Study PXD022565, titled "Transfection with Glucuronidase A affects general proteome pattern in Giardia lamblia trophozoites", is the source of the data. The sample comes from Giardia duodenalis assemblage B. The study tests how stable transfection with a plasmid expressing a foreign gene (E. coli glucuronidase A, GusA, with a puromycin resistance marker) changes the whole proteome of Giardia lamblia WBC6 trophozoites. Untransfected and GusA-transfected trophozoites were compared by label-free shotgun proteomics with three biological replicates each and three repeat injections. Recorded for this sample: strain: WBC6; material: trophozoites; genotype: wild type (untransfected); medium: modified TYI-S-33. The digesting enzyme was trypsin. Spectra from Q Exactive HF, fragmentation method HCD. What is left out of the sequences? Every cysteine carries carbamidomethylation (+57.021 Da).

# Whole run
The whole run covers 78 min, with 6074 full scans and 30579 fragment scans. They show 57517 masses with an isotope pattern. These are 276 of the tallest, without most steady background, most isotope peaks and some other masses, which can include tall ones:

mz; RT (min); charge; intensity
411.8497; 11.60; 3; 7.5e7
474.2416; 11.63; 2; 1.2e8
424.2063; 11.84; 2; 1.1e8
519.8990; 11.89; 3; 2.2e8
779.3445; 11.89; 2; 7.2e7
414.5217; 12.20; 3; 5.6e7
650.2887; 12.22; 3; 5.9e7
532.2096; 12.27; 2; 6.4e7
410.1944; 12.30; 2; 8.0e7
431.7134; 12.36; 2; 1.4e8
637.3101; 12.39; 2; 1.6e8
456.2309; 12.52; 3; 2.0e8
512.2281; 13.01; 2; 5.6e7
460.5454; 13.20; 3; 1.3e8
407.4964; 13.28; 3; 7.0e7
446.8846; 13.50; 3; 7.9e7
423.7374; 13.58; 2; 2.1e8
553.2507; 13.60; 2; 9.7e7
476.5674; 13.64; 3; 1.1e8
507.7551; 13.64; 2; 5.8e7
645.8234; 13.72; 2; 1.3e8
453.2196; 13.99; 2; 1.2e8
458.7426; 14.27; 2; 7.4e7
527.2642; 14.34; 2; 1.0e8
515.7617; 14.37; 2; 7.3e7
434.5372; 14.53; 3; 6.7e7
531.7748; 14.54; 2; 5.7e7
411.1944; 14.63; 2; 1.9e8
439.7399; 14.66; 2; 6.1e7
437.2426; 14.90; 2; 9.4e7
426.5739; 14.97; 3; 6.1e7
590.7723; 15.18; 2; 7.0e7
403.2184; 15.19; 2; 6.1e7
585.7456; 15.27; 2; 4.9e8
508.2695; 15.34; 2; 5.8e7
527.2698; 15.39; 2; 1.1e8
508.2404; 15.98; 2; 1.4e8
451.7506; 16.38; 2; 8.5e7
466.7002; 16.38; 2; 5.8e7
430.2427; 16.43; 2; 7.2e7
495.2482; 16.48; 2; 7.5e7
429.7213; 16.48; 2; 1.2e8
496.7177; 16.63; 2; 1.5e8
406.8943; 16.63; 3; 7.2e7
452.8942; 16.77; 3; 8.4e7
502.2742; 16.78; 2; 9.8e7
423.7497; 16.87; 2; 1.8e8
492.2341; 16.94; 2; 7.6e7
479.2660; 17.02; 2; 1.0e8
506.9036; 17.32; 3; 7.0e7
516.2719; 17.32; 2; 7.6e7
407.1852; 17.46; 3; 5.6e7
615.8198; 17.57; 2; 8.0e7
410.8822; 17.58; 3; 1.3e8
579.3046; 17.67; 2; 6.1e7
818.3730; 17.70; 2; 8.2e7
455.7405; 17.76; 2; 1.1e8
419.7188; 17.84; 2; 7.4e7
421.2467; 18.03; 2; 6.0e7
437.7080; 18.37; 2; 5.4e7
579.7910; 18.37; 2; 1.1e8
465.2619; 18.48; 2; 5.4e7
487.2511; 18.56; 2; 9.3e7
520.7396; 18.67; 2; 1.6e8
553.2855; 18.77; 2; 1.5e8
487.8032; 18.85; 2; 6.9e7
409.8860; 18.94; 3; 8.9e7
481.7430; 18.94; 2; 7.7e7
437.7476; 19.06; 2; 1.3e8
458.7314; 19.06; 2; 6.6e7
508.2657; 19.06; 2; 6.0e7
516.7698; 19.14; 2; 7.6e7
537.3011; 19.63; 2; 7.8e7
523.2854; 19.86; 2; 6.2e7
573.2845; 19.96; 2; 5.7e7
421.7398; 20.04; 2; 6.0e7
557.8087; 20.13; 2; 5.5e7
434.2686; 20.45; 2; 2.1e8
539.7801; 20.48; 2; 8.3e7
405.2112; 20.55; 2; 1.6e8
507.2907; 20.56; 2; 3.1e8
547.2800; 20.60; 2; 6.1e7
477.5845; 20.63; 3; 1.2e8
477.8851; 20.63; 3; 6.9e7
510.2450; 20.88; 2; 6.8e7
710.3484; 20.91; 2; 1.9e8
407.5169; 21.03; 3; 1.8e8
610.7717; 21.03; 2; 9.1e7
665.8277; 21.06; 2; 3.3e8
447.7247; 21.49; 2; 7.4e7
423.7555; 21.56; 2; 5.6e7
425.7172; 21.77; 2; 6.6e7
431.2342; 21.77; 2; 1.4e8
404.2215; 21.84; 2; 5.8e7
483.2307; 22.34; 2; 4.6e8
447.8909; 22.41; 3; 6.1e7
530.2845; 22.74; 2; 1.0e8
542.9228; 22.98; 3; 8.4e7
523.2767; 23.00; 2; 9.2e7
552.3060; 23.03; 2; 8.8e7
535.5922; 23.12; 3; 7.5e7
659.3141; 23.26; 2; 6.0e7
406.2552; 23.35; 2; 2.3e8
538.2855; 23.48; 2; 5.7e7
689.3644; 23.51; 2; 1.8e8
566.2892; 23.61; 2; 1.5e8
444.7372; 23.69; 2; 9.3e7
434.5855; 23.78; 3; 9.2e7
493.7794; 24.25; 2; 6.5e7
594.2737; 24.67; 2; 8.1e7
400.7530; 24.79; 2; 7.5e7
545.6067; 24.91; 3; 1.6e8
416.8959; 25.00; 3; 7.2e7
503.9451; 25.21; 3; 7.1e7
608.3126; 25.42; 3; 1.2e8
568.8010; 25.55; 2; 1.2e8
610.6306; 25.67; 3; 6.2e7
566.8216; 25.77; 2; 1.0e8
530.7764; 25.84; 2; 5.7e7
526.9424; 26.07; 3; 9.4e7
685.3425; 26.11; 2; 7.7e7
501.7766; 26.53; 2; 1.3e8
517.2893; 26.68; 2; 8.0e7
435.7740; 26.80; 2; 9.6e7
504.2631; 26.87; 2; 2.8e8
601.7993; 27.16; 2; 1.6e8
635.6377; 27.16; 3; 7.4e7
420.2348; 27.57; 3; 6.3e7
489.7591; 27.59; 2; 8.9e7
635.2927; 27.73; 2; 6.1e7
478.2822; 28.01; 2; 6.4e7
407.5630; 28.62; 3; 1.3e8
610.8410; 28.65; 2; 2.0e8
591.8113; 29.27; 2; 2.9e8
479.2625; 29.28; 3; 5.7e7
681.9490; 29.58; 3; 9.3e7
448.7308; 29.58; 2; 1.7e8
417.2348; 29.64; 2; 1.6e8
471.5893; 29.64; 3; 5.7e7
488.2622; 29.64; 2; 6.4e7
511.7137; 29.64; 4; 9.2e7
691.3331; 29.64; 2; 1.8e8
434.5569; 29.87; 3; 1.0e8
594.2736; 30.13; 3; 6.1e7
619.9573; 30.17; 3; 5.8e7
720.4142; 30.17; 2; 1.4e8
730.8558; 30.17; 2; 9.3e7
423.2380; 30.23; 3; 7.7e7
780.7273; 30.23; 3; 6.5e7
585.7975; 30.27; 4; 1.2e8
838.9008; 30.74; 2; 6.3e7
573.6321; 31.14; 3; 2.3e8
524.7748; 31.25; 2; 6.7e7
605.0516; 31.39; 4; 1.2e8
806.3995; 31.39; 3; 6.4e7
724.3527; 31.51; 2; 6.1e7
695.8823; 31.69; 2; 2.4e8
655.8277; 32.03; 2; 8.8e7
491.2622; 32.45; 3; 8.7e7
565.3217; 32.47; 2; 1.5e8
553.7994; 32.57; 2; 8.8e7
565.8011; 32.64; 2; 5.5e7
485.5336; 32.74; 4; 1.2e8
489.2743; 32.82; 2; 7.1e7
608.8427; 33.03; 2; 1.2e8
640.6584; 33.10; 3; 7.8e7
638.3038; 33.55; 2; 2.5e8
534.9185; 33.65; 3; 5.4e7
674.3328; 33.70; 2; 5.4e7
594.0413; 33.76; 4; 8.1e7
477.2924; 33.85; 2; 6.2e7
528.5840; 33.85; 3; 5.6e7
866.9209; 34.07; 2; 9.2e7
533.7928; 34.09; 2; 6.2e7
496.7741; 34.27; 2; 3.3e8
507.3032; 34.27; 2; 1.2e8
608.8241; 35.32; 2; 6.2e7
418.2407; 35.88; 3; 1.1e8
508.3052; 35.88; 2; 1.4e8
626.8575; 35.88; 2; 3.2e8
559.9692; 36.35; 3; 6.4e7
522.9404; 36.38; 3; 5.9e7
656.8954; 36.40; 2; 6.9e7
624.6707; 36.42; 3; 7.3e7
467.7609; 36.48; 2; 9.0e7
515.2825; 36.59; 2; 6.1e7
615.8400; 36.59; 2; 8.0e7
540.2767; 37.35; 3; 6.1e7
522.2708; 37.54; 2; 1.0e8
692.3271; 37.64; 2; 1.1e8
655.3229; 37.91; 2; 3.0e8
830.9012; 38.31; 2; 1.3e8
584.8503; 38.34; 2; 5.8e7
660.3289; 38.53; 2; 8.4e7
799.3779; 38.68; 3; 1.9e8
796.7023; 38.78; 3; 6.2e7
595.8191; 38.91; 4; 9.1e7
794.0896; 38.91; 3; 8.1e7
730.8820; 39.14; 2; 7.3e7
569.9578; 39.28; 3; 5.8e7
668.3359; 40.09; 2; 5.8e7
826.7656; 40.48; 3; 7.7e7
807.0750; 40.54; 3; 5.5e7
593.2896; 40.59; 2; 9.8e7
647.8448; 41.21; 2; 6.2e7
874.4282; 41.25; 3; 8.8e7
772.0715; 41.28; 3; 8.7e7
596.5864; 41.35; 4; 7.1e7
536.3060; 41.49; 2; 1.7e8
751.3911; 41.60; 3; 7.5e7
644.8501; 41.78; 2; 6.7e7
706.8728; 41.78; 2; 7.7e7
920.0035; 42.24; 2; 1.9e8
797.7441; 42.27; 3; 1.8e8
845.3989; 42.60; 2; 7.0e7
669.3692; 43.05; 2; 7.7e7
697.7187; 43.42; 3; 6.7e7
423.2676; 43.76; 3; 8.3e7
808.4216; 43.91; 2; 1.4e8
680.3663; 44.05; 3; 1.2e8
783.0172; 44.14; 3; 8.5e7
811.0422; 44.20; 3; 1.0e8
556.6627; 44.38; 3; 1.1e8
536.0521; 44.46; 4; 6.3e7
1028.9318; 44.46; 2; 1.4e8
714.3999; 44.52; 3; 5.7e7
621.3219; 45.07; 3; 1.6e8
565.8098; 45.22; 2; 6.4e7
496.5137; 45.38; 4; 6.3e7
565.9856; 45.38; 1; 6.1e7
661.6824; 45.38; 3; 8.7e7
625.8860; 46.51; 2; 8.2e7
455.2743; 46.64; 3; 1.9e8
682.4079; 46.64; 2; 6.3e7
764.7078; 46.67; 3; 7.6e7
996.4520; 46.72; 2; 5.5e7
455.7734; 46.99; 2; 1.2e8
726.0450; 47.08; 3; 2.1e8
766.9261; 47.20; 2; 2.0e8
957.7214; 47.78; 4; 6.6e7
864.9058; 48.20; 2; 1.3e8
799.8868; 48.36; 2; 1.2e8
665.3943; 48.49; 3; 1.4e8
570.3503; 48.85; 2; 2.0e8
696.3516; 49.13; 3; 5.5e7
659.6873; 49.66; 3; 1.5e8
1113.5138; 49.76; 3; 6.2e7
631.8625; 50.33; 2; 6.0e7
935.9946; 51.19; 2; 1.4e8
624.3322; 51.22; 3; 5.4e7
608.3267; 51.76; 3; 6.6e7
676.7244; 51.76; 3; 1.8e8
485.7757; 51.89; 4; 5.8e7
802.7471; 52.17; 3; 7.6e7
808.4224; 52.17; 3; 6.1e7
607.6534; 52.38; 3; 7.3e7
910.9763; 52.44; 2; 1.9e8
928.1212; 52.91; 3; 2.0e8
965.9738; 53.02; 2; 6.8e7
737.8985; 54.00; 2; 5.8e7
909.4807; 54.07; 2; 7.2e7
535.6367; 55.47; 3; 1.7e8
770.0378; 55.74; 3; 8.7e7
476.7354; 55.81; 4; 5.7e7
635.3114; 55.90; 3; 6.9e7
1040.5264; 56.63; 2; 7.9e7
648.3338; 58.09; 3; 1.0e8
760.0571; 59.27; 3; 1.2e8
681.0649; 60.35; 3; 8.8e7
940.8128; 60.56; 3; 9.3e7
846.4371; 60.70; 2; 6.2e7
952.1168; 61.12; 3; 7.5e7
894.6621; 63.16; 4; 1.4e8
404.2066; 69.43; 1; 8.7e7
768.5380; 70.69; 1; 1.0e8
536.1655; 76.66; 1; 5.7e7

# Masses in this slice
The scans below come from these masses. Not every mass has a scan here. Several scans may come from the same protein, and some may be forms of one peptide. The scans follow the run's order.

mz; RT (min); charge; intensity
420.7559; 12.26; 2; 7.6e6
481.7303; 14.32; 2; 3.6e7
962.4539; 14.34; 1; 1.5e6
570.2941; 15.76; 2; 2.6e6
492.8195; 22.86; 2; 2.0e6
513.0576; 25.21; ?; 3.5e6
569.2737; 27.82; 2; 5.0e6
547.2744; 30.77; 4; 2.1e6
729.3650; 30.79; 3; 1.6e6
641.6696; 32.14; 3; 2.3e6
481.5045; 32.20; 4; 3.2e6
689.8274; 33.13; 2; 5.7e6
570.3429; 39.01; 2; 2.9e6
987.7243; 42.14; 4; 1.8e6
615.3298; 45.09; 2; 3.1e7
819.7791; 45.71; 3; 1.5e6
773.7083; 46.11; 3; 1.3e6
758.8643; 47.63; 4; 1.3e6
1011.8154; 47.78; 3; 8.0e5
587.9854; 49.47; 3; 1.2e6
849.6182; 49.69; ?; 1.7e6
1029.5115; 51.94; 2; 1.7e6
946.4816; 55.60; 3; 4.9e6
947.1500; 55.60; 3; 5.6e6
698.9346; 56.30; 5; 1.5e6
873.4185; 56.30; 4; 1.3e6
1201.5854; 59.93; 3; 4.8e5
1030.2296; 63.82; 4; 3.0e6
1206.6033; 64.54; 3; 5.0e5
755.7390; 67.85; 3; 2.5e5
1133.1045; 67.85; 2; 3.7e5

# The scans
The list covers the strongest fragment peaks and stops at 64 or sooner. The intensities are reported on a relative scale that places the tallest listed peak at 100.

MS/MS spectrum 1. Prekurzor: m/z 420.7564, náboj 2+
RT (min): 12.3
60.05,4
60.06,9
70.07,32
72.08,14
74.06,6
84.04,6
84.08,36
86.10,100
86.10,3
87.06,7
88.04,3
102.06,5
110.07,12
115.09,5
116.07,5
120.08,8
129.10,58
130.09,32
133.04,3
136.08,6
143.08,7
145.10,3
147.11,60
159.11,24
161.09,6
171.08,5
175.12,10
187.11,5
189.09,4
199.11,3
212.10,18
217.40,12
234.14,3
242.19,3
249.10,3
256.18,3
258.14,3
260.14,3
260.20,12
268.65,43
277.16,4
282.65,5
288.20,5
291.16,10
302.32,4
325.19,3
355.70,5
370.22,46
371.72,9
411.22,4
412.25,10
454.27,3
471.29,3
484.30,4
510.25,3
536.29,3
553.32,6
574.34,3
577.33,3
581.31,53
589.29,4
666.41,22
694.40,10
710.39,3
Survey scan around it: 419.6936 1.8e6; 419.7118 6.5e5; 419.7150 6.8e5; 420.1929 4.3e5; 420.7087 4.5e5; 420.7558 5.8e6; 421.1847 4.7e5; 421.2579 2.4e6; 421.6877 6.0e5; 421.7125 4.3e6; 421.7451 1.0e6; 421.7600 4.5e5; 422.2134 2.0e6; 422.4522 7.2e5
Peaks accounted for: P immonium 70.07, V immonium 72.08, K-NH3 immonium 84.08, L/I immonium 86.10, N immonium 87.06, y1-H2O 129.10, y1-NH3 130.09, y1 147.11, internal NP 212.10, b4++ 234.14, y2-H2O 242.19, b2 256.18, y2 260.20, b5-NH3++ 282.65, b5++ 291.16, internal PNI 325.19, b3 370.22, precursor-NH3++ 412.25, y4-NH3 454.27, y4 471.29, a5 553.32, b5 581.31, a6 666.41, b6 694.40
Top candidate: RVNPNIK, fairly high

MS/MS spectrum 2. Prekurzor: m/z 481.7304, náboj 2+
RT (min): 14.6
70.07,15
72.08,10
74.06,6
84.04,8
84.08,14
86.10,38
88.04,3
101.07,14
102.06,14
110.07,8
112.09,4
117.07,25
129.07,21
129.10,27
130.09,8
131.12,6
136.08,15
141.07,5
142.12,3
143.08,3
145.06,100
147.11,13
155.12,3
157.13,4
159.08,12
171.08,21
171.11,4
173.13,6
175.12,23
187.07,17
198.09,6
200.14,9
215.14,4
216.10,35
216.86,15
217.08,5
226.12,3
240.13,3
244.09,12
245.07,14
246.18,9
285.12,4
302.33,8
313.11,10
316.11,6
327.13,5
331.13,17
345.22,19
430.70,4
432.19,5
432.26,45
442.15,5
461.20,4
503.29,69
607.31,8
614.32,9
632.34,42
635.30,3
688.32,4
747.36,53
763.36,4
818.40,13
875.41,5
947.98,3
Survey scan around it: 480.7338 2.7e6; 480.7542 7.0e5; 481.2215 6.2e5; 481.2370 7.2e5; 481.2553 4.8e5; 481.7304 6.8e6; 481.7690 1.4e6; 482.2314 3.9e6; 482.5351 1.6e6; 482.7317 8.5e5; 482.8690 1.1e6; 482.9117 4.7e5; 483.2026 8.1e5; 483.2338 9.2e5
Peaks accounted for: E-H2O immonium 84.04, L/I immonium 86.10, D immonium 88.04, internal GA-CO 101.07, E immonium 102.06, R-NH3 immonium 112.09, a2 117.07, internal GA 129.07, internal AS-H2O 141.07, b2 145.06, internal AS 159.08, internal GL 171.11, y1 175.12, internal AD 187.07, b3-H2O 198.09, b3 216.10, internal DE-CO 217.08, internal GAD 244.09, internal DE 245.07, b4-H2O 313.11, internal ADE 316.11, b4 331.13, y3 345.22, y4 432.26, b5-H2O 442.15, y5 503.29, y6-H2O 614.32, y6 632.34, y7 747.36, y8 818.40, y9 875.41
Top candidate: SGADEASGLR, high

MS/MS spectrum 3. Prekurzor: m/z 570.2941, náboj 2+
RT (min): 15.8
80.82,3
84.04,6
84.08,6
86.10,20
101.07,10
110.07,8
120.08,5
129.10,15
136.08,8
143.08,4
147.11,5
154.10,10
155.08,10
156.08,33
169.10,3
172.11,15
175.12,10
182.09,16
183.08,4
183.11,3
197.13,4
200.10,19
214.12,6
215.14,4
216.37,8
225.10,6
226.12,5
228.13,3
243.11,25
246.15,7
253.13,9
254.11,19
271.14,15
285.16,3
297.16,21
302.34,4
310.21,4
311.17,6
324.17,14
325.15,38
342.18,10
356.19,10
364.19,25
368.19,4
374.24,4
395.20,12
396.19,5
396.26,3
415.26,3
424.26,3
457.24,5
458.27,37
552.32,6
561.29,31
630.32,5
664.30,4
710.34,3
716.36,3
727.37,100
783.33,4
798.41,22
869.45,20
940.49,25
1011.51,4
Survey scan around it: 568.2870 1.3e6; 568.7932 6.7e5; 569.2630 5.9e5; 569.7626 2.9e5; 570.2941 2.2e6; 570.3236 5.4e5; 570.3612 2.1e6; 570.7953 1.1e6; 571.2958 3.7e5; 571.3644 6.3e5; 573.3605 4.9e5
Peaks accounted for: Q-NH3 immonium 84.04, a1 101.07, internal AA 143.08, internal PG 155.08, internal AP 169.10, a2 172.11, y1 175.12, b2-H2O 182.09, b2-NH3 183.08, internal PV 197.13, b2 200.10, internal AAA 214.12, internal APG 226.12, b3-H2O 253.13, b3-NH3 254.11, b3 271.14, internal AAAA 285.16, internal AAPG 297.16, internal AAAP 311.17, b4-H2O 324.17, b4-NH3 325.15, b4 342.18, y7++ 364.19, b5-H2O 395.20, b5-NH3 396.19, y4 458.27, precursor-H2O++ 561.29, y6 630.32, b8-H2O 664.30, y7 727.37, y8 798.41, y9 869.45, y10 940.49, y11 1011.51
Top candidate: QAAAAPGDSPVR, high

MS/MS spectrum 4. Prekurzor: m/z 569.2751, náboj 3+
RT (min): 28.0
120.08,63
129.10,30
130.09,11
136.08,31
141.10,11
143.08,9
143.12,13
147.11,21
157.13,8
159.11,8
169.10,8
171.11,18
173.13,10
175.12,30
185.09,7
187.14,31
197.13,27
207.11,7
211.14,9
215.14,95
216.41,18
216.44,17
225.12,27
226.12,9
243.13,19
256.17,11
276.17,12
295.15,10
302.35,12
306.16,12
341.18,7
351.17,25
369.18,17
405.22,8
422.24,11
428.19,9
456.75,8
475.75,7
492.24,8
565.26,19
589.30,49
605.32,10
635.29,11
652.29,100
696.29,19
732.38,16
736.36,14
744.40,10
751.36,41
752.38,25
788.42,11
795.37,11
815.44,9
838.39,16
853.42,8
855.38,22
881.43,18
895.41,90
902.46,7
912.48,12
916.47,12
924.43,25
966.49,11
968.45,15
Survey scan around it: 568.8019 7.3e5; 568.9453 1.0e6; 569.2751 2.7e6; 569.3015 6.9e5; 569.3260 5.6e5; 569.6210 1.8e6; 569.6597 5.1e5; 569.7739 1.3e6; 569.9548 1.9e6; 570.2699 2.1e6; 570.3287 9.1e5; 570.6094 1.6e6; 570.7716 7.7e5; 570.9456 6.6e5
Peaks accounted for: F immonium 120.08, Y immonium 136.08, y1 175.12, y2 276.17, y5++ 295.15, b7++ 428.19, y4 492.24, y5 589.30, b5 635.29, y6 736.36, b7 855.38, b8 968.45
Top candidate: RHPEDYGLFPSETR with an M+2 precursor, high

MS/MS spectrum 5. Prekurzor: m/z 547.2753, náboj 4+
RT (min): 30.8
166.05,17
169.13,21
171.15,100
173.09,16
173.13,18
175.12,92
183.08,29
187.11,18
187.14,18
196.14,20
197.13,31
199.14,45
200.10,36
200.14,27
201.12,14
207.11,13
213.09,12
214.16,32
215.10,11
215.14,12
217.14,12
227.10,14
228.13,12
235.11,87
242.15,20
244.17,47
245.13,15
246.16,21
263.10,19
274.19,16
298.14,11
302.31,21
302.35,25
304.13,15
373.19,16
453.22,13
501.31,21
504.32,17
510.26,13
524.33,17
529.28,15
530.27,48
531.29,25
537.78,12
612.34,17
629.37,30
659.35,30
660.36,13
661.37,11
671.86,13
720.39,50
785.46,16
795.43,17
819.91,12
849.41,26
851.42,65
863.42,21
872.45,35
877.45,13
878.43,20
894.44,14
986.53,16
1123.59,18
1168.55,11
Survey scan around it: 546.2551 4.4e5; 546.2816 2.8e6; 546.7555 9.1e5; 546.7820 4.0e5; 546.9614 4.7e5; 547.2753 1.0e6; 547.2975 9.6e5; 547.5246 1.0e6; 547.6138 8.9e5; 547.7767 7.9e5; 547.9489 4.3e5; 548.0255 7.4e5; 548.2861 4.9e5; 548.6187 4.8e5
Peaks accounted for: a2 171.15, y1 175.12, b2 199.14, y2 274.19, y4 501.31, y5-NH3 612.34, y5 629.37, y7 785.46, y14++ 819.91, y15++ 863.42, y9 986.53, y10 1123.59
Top candidate: VVDFSSQYHHNSGVQNLVR, high
Source protein: F5/8 type C domain containing protein (QR46_3391, A0A132NRL0)

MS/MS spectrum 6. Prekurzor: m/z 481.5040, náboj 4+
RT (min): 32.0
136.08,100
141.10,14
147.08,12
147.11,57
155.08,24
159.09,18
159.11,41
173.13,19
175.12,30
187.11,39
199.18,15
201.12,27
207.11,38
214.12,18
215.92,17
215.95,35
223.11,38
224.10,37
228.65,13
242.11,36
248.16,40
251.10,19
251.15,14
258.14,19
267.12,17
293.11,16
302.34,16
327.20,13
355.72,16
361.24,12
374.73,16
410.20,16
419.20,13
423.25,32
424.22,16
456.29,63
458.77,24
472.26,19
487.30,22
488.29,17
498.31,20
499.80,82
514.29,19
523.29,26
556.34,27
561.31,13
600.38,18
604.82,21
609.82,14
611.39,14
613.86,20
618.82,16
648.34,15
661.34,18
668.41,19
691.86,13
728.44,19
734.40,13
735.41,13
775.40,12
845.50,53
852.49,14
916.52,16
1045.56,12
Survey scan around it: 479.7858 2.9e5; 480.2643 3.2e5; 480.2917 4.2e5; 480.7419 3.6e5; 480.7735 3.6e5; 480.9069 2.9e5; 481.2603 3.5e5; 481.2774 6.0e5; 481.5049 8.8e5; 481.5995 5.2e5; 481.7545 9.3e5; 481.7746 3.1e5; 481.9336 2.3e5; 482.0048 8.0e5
Peaks accounted for: Y immonium 136.08, y1 147.11, a2 159.11, b2 187.11, internal SPG-H2O 224.10, internal SPG 242.11, y2 248.16, internal GSI 258.14, y3 361.24, y6++ 374.73, b5-H2O 410.20, y7++ 423.25, y8++ 458.77, y4 498.31, y9-H2O++ 514.29, y9++ 523.29, y10++ 604.82, y5 611.39, y11++ 648.34, y12++ 691.86, y7 845.50
Top candidate: VSPGSISSYEAPHIHITK, high

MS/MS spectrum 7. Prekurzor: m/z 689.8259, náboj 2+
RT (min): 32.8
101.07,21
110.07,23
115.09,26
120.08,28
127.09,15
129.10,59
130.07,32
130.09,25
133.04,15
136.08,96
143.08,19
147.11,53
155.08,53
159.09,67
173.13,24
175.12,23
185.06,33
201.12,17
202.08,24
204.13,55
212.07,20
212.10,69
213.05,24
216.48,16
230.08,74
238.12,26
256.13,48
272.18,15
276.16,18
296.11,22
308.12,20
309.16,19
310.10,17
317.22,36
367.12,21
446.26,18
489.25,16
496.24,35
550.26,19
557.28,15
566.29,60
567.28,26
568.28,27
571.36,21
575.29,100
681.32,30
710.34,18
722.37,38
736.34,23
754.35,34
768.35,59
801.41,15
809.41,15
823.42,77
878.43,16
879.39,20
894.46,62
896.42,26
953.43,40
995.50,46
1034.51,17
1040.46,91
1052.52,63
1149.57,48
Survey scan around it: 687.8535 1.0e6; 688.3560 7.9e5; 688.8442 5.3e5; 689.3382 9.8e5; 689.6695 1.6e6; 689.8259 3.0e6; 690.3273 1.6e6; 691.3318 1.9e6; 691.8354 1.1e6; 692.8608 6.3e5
Peaks accounted for: F immonium 120.08, internal PG-CO 127.09, y1-H2O 129.10, y1-NH3 130.09, y1 147.11, internal PG 155.08, a2 202.08, y2 204.13, b2-H2O 212.07, internal NP 212.10, b2-NH3 213.05, b2 230.08, internal PGT-H2O 238.12, internal PGT 256.13, b3-NH3 310.10, y3 317.22, b4-NH3 367.12, y4 446.26, y9-H2O++ 489.25, y11-H2O++ 566.29, precursor-NH3++ 681.32, y6 722.37, y7 823.42, y8 894.46, y9 995.50, y10-H2O 1034.51, y10 1052.52, y11 1149.57
Top candidate: DNPGTATFEELGK, high

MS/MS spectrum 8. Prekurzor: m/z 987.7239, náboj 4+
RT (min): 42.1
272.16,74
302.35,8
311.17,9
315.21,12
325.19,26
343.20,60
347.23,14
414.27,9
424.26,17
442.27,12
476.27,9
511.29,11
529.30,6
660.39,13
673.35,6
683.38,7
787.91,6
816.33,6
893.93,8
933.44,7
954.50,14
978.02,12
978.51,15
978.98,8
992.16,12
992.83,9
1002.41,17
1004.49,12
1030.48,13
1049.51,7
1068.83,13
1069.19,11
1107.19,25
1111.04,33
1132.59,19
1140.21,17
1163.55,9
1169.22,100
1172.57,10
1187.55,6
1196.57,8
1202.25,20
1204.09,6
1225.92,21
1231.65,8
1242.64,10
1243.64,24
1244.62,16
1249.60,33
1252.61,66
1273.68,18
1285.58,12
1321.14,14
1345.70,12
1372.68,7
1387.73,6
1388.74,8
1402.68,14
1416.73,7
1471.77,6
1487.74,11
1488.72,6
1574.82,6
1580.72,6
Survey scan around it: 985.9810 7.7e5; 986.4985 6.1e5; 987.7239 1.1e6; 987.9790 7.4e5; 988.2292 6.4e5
Peaks accounted for: b3 272.16, a4 315.21, b4-H2O 325.19, b4 343.20, y3 347.23, a5 414.27, b5-H2O 424.26, b5 442.27, y4 476.27, b6-H2O 511.29, b6 529.30, y6 660.39, y12++ 673.35, y15++ 787.91, y28+++ 992.16, y9 1004.49, b11 1030.48, y30+++ 1068.83, y31+++ 1107.19, y21++ 1111.04, y10 1132.59, y32+++ 1140.21, y33+++ 1169.22, y34+++ 1202.25, y23++ 1204.09, y35+++ 1225.92, y11 1231.65, y24-H2O++ 1243.64, y36+++ 1249.60, y24++ 1252.61, y25++ 1321.14, y12 1345.70, y26++ 1402.68, y13 1416.73, y28++ 1487.74, y15 1574.82
Top candidate: TVAAVSVDDDGIYHPSVPAGYEESAANVKNDDLAELSK with an M+1 precursor, high

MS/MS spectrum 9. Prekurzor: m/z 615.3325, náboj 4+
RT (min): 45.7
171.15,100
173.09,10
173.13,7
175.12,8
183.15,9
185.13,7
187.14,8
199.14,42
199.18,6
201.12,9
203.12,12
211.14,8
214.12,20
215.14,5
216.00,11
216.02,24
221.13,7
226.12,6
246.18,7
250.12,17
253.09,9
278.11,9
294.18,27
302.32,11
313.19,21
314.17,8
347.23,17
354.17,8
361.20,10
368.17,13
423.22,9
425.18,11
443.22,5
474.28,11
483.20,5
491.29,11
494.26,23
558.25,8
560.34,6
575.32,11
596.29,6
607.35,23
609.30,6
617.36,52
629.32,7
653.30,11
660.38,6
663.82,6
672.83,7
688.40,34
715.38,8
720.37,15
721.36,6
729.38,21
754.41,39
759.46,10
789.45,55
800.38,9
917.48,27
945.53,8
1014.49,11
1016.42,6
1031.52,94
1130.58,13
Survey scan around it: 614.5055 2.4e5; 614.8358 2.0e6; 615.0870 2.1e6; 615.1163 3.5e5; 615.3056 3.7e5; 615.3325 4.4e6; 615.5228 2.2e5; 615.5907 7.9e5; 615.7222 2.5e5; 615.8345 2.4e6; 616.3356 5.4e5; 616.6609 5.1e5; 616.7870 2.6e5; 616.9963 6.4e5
Peaks accounted for: a2 203.12, y4-NH3++ 215.14, y2 246.18, y3 347.23, b3 368.17, b4 483.20, y10-H2O++ 491.29, y5 560.34, b5 596.29, y6 617.36, b11++ 629.32, b6 653.30, y7 688.40, b13-H2O++ 720.37, b13++ 729.38, y8 789.45, b7 800.38
Top candidate: VMHDLGFTDKIISPLTAGNVTVK with an M+2 precursor, fairly high

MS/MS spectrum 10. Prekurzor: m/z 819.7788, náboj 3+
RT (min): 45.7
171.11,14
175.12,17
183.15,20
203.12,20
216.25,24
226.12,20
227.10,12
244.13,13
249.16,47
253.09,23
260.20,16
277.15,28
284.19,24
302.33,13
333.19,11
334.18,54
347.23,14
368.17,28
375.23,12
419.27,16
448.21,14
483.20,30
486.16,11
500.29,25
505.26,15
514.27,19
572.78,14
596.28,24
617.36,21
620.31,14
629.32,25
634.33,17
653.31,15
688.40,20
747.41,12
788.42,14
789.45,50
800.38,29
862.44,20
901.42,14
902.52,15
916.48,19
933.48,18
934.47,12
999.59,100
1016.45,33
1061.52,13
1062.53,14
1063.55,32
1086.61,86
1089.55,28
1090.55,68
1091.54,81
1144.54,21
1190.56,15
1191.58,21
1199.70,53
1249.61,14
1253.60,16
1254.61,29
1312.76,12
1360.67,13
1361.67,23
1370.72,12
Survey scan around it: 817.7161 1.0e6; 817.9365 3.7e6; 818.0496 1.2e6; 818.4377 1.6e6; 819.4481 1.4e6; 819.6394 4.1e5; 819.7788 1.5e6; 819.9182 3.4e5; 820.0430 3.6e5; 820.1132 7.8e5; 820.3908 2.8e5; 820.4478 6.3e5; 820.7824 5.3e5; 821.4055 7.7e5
Peaks accounted for: internal LG 171.11, a2 203.12, internal DK 244.13, internal HD 253.09, y3 347.23, b3 368.17, b4 483.20, y10++ 500.29, b10++ 572.78, b5 596.28, y6 617.36, b11-H2O++ 620.31, b11++ 629.32, b6 653.31, y7 688.40, y8 789.45, b7 800.38, b8 901.42, y9 902.52, y10 999.59, b9 1016.45, y11 1086.61, b10 1144.54, y12 1199.70, b12 1370.72
Top candidate: VMHDLGFTDKIISPLTAGNVTVK with an M+1 precursor, high

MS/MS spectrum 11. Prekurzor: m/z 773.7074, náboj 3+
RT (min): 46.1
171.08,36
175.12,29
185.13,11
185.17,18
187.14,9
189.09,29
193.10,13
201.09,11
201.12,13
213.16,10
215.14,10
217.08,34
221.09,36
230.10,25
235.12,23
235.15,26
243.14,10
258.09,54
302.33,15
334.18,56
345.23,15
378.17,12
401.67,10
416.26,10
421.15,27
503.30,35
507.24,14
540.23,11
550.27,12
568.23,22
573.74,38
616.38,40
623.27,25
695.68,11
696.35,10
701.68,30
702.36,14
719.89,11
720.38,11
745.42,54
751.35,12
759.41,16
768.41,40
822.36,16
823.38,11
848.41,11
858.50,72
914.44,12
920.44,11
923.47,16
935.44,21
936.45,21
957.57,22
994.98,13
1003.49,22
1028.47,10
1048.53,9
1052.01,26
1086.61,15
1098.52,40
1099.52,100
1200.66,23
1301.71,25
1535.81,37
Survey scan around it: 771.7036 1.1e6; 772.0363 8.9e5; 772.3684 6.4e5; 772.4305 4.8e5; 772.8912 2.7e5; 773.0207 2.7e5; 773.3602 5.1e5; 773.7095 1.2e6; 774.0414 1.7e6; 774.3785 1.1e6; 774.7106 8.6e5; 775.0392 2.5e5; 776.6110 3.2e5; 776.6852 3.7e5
Peaks accounted for: y1 175.12, a2 189.09, b2 217.08, y3 416.26, internal PCY 421.15, y4 503.30, internal PCYF 568.23, y5 616.38, y17+++ 701.68, y12++ 719.89, y6 745.42, y13-H2O++ 759.41, y13++ 768.41, y7 858.50, y15++ 923.47, y8 957.57, y16-NH3++ 994.98, y16++ 1003.49, y17++ 1052.01, y9 1086.61, y10 1200.66, y11 1301.71, y13 1535.81
Top candidate: TDPCYFPHTNEVLELSQLR, high

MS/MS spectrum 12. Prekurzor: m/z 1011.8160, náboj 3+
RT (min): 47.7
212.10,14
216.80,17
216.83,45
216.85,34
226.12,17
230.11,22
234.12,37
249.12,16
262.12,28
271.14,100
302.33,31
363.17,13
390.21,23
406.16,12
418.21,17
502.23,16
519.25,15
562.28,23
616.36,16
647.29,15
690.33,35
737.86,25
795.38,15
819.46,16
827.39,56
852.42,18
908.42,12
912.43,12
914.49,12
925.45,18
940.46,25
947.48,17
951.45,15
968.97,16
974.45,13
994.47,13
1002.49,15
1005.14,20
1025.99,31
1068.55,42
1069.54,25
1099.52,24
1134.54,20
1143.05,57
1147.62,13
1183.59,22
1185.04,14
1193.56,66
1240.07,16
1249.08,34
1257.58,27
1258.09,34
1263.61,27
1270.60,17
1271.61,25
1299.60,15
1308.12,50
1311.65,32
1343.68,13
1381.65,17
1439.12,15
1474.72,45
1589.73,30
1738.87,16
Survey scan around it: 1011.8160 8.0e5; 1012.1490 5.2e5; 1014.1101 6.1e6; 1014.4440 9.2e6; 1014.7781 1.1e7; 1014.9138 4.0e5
Peaks accounted for: internal TQ-H2O 212.10, internal TQ 230.11, internal NF-CO 234.12, internal FT 249.12, internal NF 262.12, b3 271.14, internal NFT 363.17, a4 390.21, b4 418.21, b5-NH3 502.23, b5 519.25, y4 562.28, y5 690.33, y11++ 737.86, y12++ 795.38, y6 827.39, y14++ 925.45, y7 940.46, y15++ 968.97, y16++ 1025.99, y8 1068.55, y17++ 1099.52, y18-NH3++ 1134.54, y18++ 1143.05, y9 1183.59, y19-NH3++ 1185.04, y19++ 1193.56, y20-NH3++ 1249.08, y20++ 1257.58, y21-NH3++ 1299.60, y21++ 1308.12, y10 1311.65, y22++ 1381.65, y11 1474.72, y12 1589.73
Top candidate: GVNFTQTSFNSFIDYQDKLHQNLCR with an M+1 precursor, high

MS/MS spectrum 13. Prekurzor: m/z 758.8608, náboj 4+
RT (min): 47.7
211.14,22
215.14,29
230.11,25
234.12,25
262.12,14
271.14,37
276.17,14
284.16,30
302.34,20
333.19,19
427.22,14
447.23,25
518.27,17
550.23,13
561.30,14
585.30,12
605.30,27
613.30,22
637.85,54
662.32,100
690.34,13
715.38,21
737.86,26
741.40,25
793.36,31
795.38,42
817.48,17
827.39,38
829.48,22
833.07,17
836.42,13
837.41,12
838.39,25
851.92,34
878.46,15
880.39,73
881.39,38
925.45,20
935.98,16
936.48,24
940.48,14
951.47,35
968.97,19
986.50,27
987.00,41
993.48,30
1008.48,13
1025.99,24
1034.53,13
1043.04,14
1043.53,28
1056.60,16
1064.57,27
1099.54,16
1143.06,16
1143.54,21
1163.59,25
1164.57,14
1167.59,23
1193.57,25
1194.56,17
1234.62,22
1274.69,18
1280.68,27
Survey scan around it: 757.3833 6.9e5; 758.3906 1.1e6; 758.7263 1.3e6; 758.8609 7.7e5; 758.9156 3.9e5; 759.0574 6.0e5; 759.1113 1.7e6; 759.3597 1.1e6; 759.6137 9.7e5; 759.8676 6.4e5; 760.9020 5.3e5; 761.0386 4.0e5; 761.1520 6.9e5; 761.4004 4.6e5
Peaks accounted for: b3 271.14, y5 690.34, y11++ 737.86, y12++ 795.38, y6 827.39, y13++ 851.92, y14++ 925.45, y7 940.48, y15++ 968.97, y16++ 1025.99, y17++ 1099.54, y18++ 1143.06, y19++ 1193.57
Top candidate: GVNFTQTSFNSFIDYQDKLHQNLCR, high
Further peaks fit a co-eluting peptide: STLTDSLIAHAGIISMGSAGNTR, charge 3, m/z 758.39; its peaks: y2 276.17, y4 447.23, y5 518.27, y6 605.30, y7 662.32, y8 793.36, y9 880.39, y10 993.48, y12 1163.59, b12 1167.59, y13 1234.62, b13 1280.68

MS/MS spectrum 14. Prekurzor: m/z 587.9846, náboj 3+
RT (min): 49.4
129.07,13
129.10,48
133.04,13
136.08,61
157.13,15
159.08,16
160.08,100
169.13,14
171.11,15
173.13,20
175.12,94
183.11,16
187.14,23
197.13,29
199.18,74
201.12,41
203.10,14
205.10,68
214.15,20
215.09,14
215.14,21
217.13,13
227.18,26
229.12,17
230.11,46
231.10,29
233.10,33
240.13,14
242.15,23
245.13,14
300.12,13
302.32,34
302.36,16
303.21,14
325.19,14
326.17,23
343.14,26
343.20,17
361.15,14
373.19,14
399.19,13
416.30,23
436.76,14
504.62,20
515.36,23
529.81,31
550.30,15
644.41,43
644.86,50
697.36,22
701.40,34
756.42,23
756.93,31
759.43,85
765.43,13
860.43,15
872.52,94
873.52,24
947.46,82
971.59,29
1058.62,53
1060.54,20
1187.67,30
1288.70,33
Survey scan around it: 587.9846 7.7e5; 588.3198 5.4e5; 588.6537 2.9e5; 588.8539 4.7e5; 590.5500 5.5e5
Peaks accounted for: y1 175.12, internal LT-CO 187.14, internal LT-H2O 197.13, internal ID-CO 201.12, internal TE-CO 203.10, a2 205.10, internal QL-CO 214.15, b2-H2O 215.09, internal LT 215.14, internal ID 229.12, internal TQ 230.11, internal TE 231.10, b2 233.10, internal QL 242.15, y2 303.21, internal TQL-H2O 325.19, b3-H2O 343.14, internal TQL 343.20, b3 361.15, y3 416.30, y7++ 436.76, y4 515.36, y9++ 529.81, y5 644.41, y11++ 644.86, y12++ 701.40, y13-H2O++ 756.42, y13-H2O++ isotope 756.93, y6 759.43, y13++ 765.43, y7 872.52, y8 971.59, y9 1058.62, y10 1187.67, y11 1288.70
Top candidate: MTQLTESVIDEVLKR, high
Source protein: Dynein light chain (QR46_2269, A0A132NUJ6)

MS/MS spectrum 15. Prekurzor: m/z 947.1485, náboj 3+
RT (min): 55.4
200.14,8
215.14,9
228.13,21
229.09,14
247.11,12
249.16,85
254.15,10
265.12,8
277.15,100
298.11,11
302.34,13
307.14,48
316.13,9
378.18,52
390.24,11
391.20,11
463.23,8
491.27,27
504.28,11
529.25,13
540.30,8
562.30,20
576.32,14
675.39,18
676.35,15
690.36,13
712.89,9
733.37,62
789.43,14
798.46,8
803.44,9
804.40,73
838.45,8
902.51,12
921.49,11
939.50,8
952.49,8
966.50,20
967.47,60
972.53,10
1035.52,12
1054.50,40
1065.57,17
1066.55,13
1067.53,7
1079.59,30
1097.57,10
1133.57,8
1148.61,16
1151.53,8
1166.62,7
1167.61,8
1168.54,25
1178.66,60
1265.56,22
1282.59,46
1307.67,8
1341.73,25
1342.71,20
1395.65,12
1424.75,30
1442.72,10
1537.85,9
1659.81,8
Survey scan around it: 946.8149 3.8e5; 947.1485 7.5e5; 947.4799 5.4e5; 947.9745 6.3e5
Peaks accounted for: internal IN-CO 200.14, internal TI 215.14, internal IN 228.13, internal NN 229.09, internal YT-H2O 247.11, a2 249.16, internal YT 265.12, b2 277.15, internal NNS-H2O 298.11, y2 307.14, internal NNS 316.13, y3 378.18, b3 390.24, internal YIN 391.20, internal PVEH 463.23, y4 491.27, b4 504.28, b9++ 540.30, y5 562.30, y6 676.35, b12-H2O++ 712.89, y7 733.37, y8 804.40, b8 966.50, y9 967.47, y10 1054.50, b9 1079.59, y11 1168.54, b10 1178.66, y12-NH3 1265.56, y12 1282.59, b11 1341.73, y13 1395.65, b12-H2O 1424.75, b13-H2O 1537.85
Top candidate: IYINPVEHLVYTINNSYAGNALACK with an M+2 precursor, high

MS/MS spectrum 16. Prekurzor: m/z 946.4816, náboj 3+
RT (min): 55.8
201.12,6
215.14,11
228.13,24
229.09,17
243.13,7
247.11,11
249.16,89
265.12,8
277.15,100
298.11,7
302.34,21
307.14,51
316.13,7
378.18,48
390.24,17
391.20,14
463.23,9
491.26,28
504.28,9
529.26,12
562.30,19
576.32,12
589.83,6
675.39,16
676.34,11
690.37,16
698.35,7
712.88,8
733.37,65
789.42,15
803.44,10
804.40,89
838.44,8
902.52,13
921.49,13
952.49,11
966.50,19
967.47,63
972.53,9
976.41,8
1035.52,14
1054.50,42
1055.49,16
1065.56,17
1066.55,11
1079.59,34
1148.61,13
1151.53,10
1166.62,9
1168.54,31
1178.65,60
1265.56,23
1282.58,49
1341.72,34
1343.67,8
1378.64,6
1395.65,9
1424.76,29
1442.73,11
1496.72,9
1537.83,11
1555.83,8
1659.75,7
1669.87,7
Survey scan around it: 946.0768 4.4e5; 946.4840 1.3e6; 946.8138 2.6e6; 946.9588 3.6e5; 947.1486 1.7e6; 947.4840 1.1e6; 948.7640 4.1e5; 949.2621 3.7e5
Peaks accounted for: internal TI 215.14, internal IN 228.13, internal NN 229.09, internal YT-H2O 247.11, a2 249.16, internal YT 265.12, b2 277.15, internal NNS-H2O 298.11, y2 307.14, internal NNS 316.13, y3 378.18, b3 390.24, internal YIN 391.20, internal PVEH 463.23, y4 491.26, b4 504.28, y5 562.30, b10++ 589.83, y6 676.34, b12-H2O++ 712.88, y7 733.37, y8 804.40, b8 966.50, y9 967.47, y10 1054.50, b9 1079.59, y11 1168.54, b10 1178.65, y12-NH3 1265.56, y12 1282.58, b11 1341.72, y13-NH3 1378.64, b12-H2O 1424.76, y14 1496.72, b13-H2O 1537.83
Top candidate: IYINPVEHLVYTINNSYAGNALACK, high

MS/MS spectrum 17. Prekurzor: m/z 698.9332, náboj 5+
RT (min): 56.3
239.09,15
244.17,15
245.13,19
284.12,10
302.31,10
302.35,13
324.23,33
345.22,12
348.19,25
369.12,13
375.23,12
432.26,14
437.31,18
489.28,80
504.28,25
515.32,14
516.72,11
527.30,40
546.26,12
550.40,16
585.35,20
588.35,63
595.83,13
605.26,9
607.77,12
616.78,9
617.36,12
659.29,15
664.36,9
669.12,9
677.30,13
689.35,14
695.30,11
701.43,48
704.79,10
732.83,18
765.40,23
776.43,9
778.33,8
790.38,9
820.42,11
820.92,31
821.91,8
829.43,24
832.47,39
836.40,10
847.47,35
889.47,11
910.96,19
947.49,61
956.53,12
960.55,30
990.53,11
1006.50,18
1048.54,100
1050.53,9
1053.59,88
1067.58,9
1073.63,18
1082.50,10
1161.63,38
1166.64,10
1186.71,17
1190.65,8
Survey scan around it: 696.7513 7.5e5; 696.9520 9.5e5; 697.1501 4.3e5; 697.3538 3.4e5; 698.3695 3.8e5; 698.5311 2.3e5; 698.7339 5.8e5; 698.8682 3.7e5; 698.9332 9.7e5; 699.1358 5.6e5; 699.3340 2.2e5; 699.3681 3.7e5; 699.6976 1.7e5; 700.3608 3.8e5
Peaks accounted for: b2 245.13, internal PAD 284.12, y3 375.23, y4 504.28, b9++ 516.72, y9++ 527.30, internal PADVY 546.26, y10++ 595.83, b11-H2O++ 607.77, b11++ 616.78, y5 617.36, y11++ 664.36, y28^5 669.12, y13++ 765.40, b13++ 778.33, y14-H2O++ 820.42, y14-NH3++ 820.92, y14++ 829.43, y15++ 910.96, y8 956.53, y9 1053.59, y10 1190.65
Top candidate: FPADVYSHDLSYCLYQMAHHPPELLEISR with an M+2 precursor, high

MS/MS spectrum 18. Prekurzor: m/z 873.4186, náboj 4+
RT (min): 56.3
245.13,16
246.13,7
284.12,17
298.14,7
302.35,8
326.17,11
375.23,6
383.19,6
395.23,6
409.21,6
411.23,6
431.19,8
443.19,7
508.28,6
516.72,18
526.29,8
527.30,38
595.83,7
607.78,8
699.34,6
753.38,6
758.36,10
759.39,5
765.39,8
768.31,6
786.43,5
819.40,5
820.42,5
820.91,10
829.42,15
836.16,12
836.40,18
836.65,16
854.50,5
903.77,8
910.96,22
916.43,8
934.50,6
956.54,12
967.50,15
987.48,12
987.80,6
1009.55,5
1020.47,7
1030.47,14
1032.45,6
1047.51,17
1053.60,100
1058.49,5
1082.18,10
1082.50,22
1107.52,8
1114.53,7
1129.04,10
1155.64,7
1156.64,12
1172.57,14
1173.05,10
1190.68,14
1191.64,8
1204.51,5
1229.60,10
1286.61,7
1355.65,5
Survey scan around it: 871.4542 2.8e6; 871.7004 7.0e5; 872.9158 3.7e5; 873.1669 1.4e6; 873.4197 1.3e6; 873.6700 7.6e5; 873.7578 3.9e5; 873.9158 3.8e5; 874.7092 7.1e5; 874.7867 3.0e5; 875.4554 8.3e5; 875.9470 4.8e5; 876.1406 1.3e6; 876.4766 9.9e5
Peaks accounted for: b2 245.13, internal PAD 284.12, y3 375.23, internal PADV 383.19, b4 431.19, b9++ 516.72, y9++ 527.30, y10++ 595.83, b11-H2O++ 607.78, y13++ 765.39, y14-H2O++ 820.42, y14-NH3++ 820.91, y14++ 829.42, y22+++ 903.77, y15++ 910.96, y8 956.54, y16++ 967.50, b9 1032.45, y17++ 1047.51, y9 1053.60, y26+++ 1058.49, y27+++ 1082.18, y27+++ isotope 1082.50, y28+++ 1114.53, y18++ 1129.04, y19++ 1172.57, y21++ 1286.61
Top candidate: FPADVYSHDLSYCLYQMAHHPPELLEISR with an M+2 precursor, high

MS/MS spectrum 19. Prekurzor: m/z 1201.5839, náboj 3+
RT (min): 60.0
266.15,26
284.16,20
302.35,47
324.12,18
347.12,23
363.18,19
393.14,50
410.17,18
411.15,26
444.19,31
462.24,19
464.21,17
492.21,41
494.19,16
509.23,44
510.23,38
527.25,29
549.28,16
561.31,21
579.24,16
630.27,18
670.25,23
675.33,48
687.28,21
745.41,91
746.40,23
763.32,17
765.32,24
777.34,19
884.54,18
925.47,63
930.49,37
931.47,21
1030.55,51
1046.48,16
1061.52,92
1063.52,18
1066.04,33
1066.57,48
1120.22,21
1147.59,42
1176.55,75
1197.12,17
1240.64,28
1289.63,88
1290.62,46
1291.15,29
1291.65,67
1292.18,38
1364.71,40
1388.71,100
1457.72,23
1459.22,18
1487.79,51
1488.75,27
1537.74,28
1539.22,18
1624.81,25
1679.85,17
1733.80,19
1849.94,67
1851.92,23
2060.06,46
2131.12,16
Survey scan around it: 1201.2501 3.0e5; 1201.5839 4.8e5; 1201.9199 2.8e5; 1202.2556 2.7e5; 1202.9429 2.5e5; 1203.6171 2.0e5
Peaks accounted for: internal PSV-H2O 266.15, internal PSV 284.16, b3-NH3 324.12, internal CW 347.12, internal PQH 363.18, b4-H2O 410.17, b4-NH3 411.15, internal PSVC 444.19, internal PQHV 462.24, internal CWF 494.19, b5-H2O 509.23, b5-NH3 510.23, b5 527.25, y4 549.28, internal PQHVV 561.31, internal PSVCW 630.27, b6-NH3 670.25, b6 687.28, y6 745.41, internal PSVCWF 777.34, y16++ 925.47, y8 930.49, y18++ 1030.55, y9 1061.52, y19++ 1066.04, y20++ 1147.59, y10 1176.55, y21++ 1197.12, y22++ 1240.64, y11 1289.63, y23++ 1291.15, y23++ isotope 1291.65, y24++ 1364.71, y12 1388.71, y25++ 1457.72, y13 1487.79, y26++ 1537.74, y14 1624.81, b15-H2O 1733.80, y16 1849.94, y18 2060.06, y19 2131.12
Top candidate: QDPSVCWFTSVYAPLPQHVVIDMGQPVCLTR with an M+2 precursor, high
Source protein: F5/8 type C domain containing protein (QR46_3391, A0A132NRL0)

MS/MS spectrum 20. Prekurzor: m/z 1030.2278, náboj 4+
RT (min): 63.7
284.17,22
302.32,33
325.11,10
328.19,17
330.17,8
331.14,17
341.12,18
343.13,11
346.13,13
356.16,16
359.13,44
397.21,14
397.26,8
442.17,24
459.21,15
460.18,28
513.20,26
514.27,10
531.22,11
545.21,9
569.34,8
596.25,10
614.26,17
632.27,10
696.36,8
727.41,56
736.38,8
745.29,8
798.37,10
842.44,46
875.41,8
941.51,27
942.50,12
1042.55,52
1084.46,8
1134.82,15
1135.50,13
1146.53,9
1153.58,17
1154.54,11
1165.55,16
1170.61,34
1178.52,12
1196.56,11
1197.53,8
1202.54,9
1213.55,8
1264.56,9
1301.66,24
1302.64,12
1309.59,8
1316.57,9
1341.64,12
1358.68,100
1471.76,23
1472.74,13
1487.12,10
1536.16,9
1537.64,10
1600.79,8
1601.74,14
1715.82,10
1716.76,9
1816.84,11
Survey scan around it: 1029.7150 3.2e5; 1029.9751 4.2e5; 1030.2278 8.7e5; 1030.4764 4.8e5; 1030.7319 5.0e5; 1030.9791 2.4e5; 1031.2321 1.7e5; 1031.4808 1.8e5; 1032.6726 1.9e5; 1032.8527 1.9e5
Peaks accounted for: y2 284.17, internal LTD 330.17, a3 331.14, b3-H2O 341.12, internal TDE 346.13, b3 359.13, y3 397.26, b4-H2O 442.17, internal LTDE 459.21, b4 460.18, b5-H2O 513.20, b5 531.22, y5 569.34, b6-H2O 614.26, b6 632.27, y7 727.41, y14++ 736.38, b7-H2O 745.29, y8 842.44, y9 941.51, y10 1042.55, y11-NH3 1153.58, y11 1170.61, y12 1301.66, y13-NH3 1341.64, y13 1358.68, y14 1471.76, y15 1600.79, y16 1715.82, y17 1816.84
Top candidate: DGWTATMSAATNNHCDIIDLLTDEIGMQTVDGTTALHK with an M+1 precursor, low / DGWTATMSAATNN[+0.9840]HCDIIDLLTDEIGMQTVDGTTALHK, very low / DGWTATMSAATN[+0.9840]NHCDIIDLLTDEIGMQTVDGTTALHK, very low
Either deamidation, or the instrument picked a heavier isotope.

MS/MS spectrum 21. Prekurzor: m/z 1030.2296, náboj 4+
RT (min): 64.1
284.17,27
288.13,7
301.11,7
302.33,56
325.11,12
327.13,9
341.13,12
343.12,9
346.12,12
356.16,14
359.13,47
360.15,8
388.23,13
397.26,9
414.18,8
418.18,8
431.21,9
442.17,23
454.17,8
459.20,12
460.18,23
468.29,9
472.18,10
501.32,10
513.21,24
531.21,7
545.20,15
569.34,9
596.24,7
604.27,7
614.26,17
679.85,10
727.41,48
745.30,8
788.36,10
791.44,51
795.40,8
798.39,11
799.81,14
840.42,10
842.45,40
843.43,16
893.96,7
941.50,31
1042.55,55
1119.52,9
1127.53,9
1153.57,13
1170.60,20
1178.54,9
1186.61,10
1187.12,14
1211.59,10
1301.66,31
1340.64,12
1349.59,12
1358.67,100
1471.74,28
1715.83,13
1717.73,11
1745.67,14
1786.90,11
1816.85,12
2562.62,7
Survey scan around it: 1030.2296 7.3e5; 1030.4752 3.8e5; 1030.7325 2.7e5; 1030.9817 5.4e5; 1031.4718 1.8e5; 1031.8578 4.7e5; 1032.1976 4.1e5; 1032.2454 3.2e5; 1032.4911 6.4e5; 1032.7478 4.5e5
Peaks accounted for: y2 284.17, internal WT 288.13, b3-H2O 341.13, b3 359.13, y3 397.26, internal GMQT 418.18, b4-H2O 442.17, b4 460.18, y4 468.29, b5-H2O 513.21, b5 531.21, y5 569.34, b6-H2O 614.26, y13++ 679.85, y7 727.41, b7-H2O 745.30, y8 842.45, y9 941.50, y10 1042.55, y11-NH3 1153.57, y11 1170.60, y12 1301.66, y13-H2O 1340.64, y13 1358.67, y14 1471.74, y16 1715.83, y17 1816.85
Top candidate: DGWTATMSAATNNHCDIIDLLTDEIGMQTVDGTTALHK with an M+1 precursor, medium

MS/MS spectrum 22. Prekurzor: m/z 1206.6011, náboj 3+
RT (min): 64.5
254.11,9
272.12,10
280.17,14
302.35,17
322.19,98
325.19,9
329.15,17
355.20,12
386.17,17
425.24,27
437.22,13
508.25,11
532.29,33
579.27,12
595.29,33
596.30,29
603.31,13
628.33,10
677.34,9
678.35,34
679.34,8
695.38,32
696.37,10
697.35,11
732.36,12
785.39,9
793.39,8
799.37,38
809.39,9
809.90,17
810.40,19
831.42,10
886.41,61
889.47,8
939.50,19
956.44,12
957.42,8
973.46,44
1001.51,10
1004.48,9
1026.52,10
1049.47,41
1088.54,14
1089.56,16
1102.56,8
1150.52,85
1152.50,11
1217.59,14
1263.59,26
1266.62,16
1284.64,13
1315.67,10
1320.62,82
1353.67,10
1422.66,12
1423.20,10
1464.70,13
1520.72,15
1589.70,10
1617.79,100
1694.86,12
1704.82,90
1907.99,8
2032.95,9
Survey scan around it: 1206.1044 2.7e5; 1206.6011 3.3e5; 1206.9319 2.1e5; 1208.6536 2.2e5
Peaks accounted for: b3-H2O 254.11, b3 272.12, y2 322.19, internal NPL 325.19, internal VDN 329.15, internal PSLG 355.20, b4 386.17, internal PLVD 425.24, y3 437.22, y4 508.25, b6-NH3 579.27, y5 595.29, b6 596.30, b7-NH3 678.35, b7 695.38, b8-NH3 793.39, y7 799.37, y15++ 809.39, y15++ isotope 809.90, b8 810.40, y8 886.41, b9-NH3 956.44, b9 973.46, y9 1049.47, y10 1150.52, y11 1263.59, b12-H2O 1266.62, b12 1284.64, y12 1320.62, b13-H2O 1353.67, y14 1520.72, y15 1617.79, y16 1704.82, y19 2032.95
Top candidate: AAENPLVDYPTISLVDNVSPSLGITYSGFSADFR with an M+2 precursor, high

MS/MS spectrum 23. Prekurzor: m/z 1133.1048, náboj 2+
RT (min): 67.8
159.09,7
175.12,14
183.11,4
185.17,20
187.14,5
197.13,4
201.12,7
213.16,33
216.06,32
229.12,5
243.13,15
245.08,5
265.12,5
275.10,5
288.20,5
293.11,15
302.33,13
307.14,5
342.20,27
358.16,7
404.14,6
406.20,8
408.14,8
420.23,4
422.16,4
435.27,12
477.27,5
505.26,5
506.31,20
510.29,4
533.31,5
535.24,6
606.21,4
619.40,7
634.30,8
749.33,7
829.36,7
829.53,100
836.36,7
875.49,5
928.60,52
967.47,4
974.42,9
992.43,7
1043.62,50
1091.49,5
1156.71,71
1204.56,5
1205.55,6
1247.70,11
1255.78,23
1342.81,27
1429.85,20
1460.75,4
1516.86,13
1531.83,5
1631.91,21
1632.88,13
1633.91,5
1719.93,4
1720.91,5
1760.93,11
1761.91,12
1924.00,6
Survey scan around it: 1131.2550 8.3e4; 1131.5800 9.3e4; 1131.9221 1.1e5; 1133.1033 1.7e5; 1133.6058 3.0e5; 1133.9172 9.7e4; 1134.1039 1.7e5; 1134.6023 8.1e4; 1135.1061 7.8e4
Peaks accounted for: y1 175.12, a2 185.17, internal VP 197.13, internal LD-CO 201.12, b2 213.16, internal LD 229.12, internal LE 243.13, internal ED 245.08, internal EY-CO 265.12, internal EY-H2O 275.10, y2 288.20, internal EY 293.11, b3 342.20, internal EYE-H2O 404.14, internal LEY 406.20, internal YED 408.14, internal EYE 422.16, y3 435.27, a4 477.27, b4 505.26, y4 506.31, y5 619.40, b5 634.30, b6 749.33, y7 829.53, b7 836.36, y8 928.60, b9-H2O 992.43, y9 1043.62, b10-H2O 1091.49, y10 1156.71, b11-H2O 1204.56, y11 1255.78, y12 1342.81, y13 1429.85, y14 1516.86, y15 1631.91, y16 1760.93, y17 1924.00
Top candidate: VLEYEDSSSVLDVPLLAFLR, high

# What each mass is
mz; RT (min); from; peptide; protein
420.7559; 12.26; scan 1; RVNPNIK; -
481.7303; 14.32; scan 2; SGADEASGLR; -
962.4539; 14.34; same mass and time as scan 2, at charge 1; SGADEASGLR; -
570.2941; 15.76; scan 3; QAAAAPGDSPVR; -
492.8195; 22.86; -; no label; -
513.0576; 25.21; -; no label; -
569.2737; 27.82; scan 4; RHPEDYGLFPSETR with an M+2 precursor; -
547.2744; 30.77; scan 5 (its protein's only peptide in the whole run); VVDFSSQYHHNSGVQNLVR; F5/8 type C domain containing protein (A0A132NRL0) (rests on one peptide)
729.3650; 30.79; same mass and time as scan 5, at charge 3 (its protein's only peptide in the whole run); VVDFSSQYHHNSGVQNLVR; F5/8 type C domain containing protein (A0A132NRL0) (rests on one peptide)
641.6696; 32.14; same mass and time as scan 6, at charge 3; VSPGSISSYEAPHIHITK; -
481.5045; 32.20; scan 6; VSPGSISSYEAPHIHITK; -
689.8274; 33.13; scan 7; DNPGTATFEELGK; -
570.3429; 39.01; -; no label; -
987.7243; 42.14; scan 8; TVAAVSVDDDGIYHPSVPAGYEESAANVKNDDLAELSK with an M+1 precursor; -
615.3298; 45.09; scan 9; VMHDLGFTDKIISPLTAGNVTVK with an M+2 precursor; -
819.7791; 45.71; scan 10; VMHDLGFTDKIISPLTAGNVTVK with an M+1 precursor; -
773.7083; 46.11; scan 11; TDPCYFPHTNEVLELSQLR; -
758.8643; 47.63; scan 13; GVNFTQTSFNSFIDYQDKLHQNLCR; -
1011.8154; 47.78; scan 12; GVNFTQTSFNSFIDYQDKLHQNLCR with an M+1 precursor; -
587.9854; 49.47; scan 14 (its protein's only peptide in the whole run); MTQLTESVIDEVLKR; Dynein light chain (A0A132NUJ6) (rests on one peptide)
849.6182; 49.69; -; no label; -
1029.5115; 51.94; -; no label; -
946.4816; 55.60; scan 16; IYINPVEHLVYTINNSYAGNALACK; -
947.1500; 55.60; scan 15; IYINPVEHLVYTINNSYAGNALACK with an M+2 precursor; -
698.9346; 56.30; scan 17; FPADVYSHDLSYCLYQMAHHPPELLEISR with an M+2 precursor; -
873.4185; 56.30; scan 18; FPADVYSHDLSYCLYQMAHHPPELLEISR with an M+2 precursor; -
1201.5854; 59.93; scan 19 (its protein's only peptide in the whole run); QDPSVCWFTSVYAPLPQHVVIDMGQPVCLTR with an M+2 precursor; F5/8 type C domain containing protein (A0A132NRL0) (rests on one peptide)
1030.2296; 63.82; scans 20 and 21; DGWTATMSAATNNHCDIIDLLTDEIGMQTVDGTTALHK with an M+1 precursor (uncertain); -
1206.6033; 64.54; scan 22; AAENPLVDYPTISLVDNVSPSLGITYSGFSADFR with an M+2 precursor; -
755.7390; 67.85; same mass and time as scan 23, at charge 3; VLEYEDSSSVLDVPLLAFLR; -
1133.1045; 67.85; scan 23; VLEYEDSSSVLDVPLLAFLR; -

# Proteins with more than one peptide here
- Scans 5 and 19: 2 peptides of F5/8 type C domain containing protein (QR46_3391, A0A132NRL0). These scans cover residues 19-68 of its 149 residues.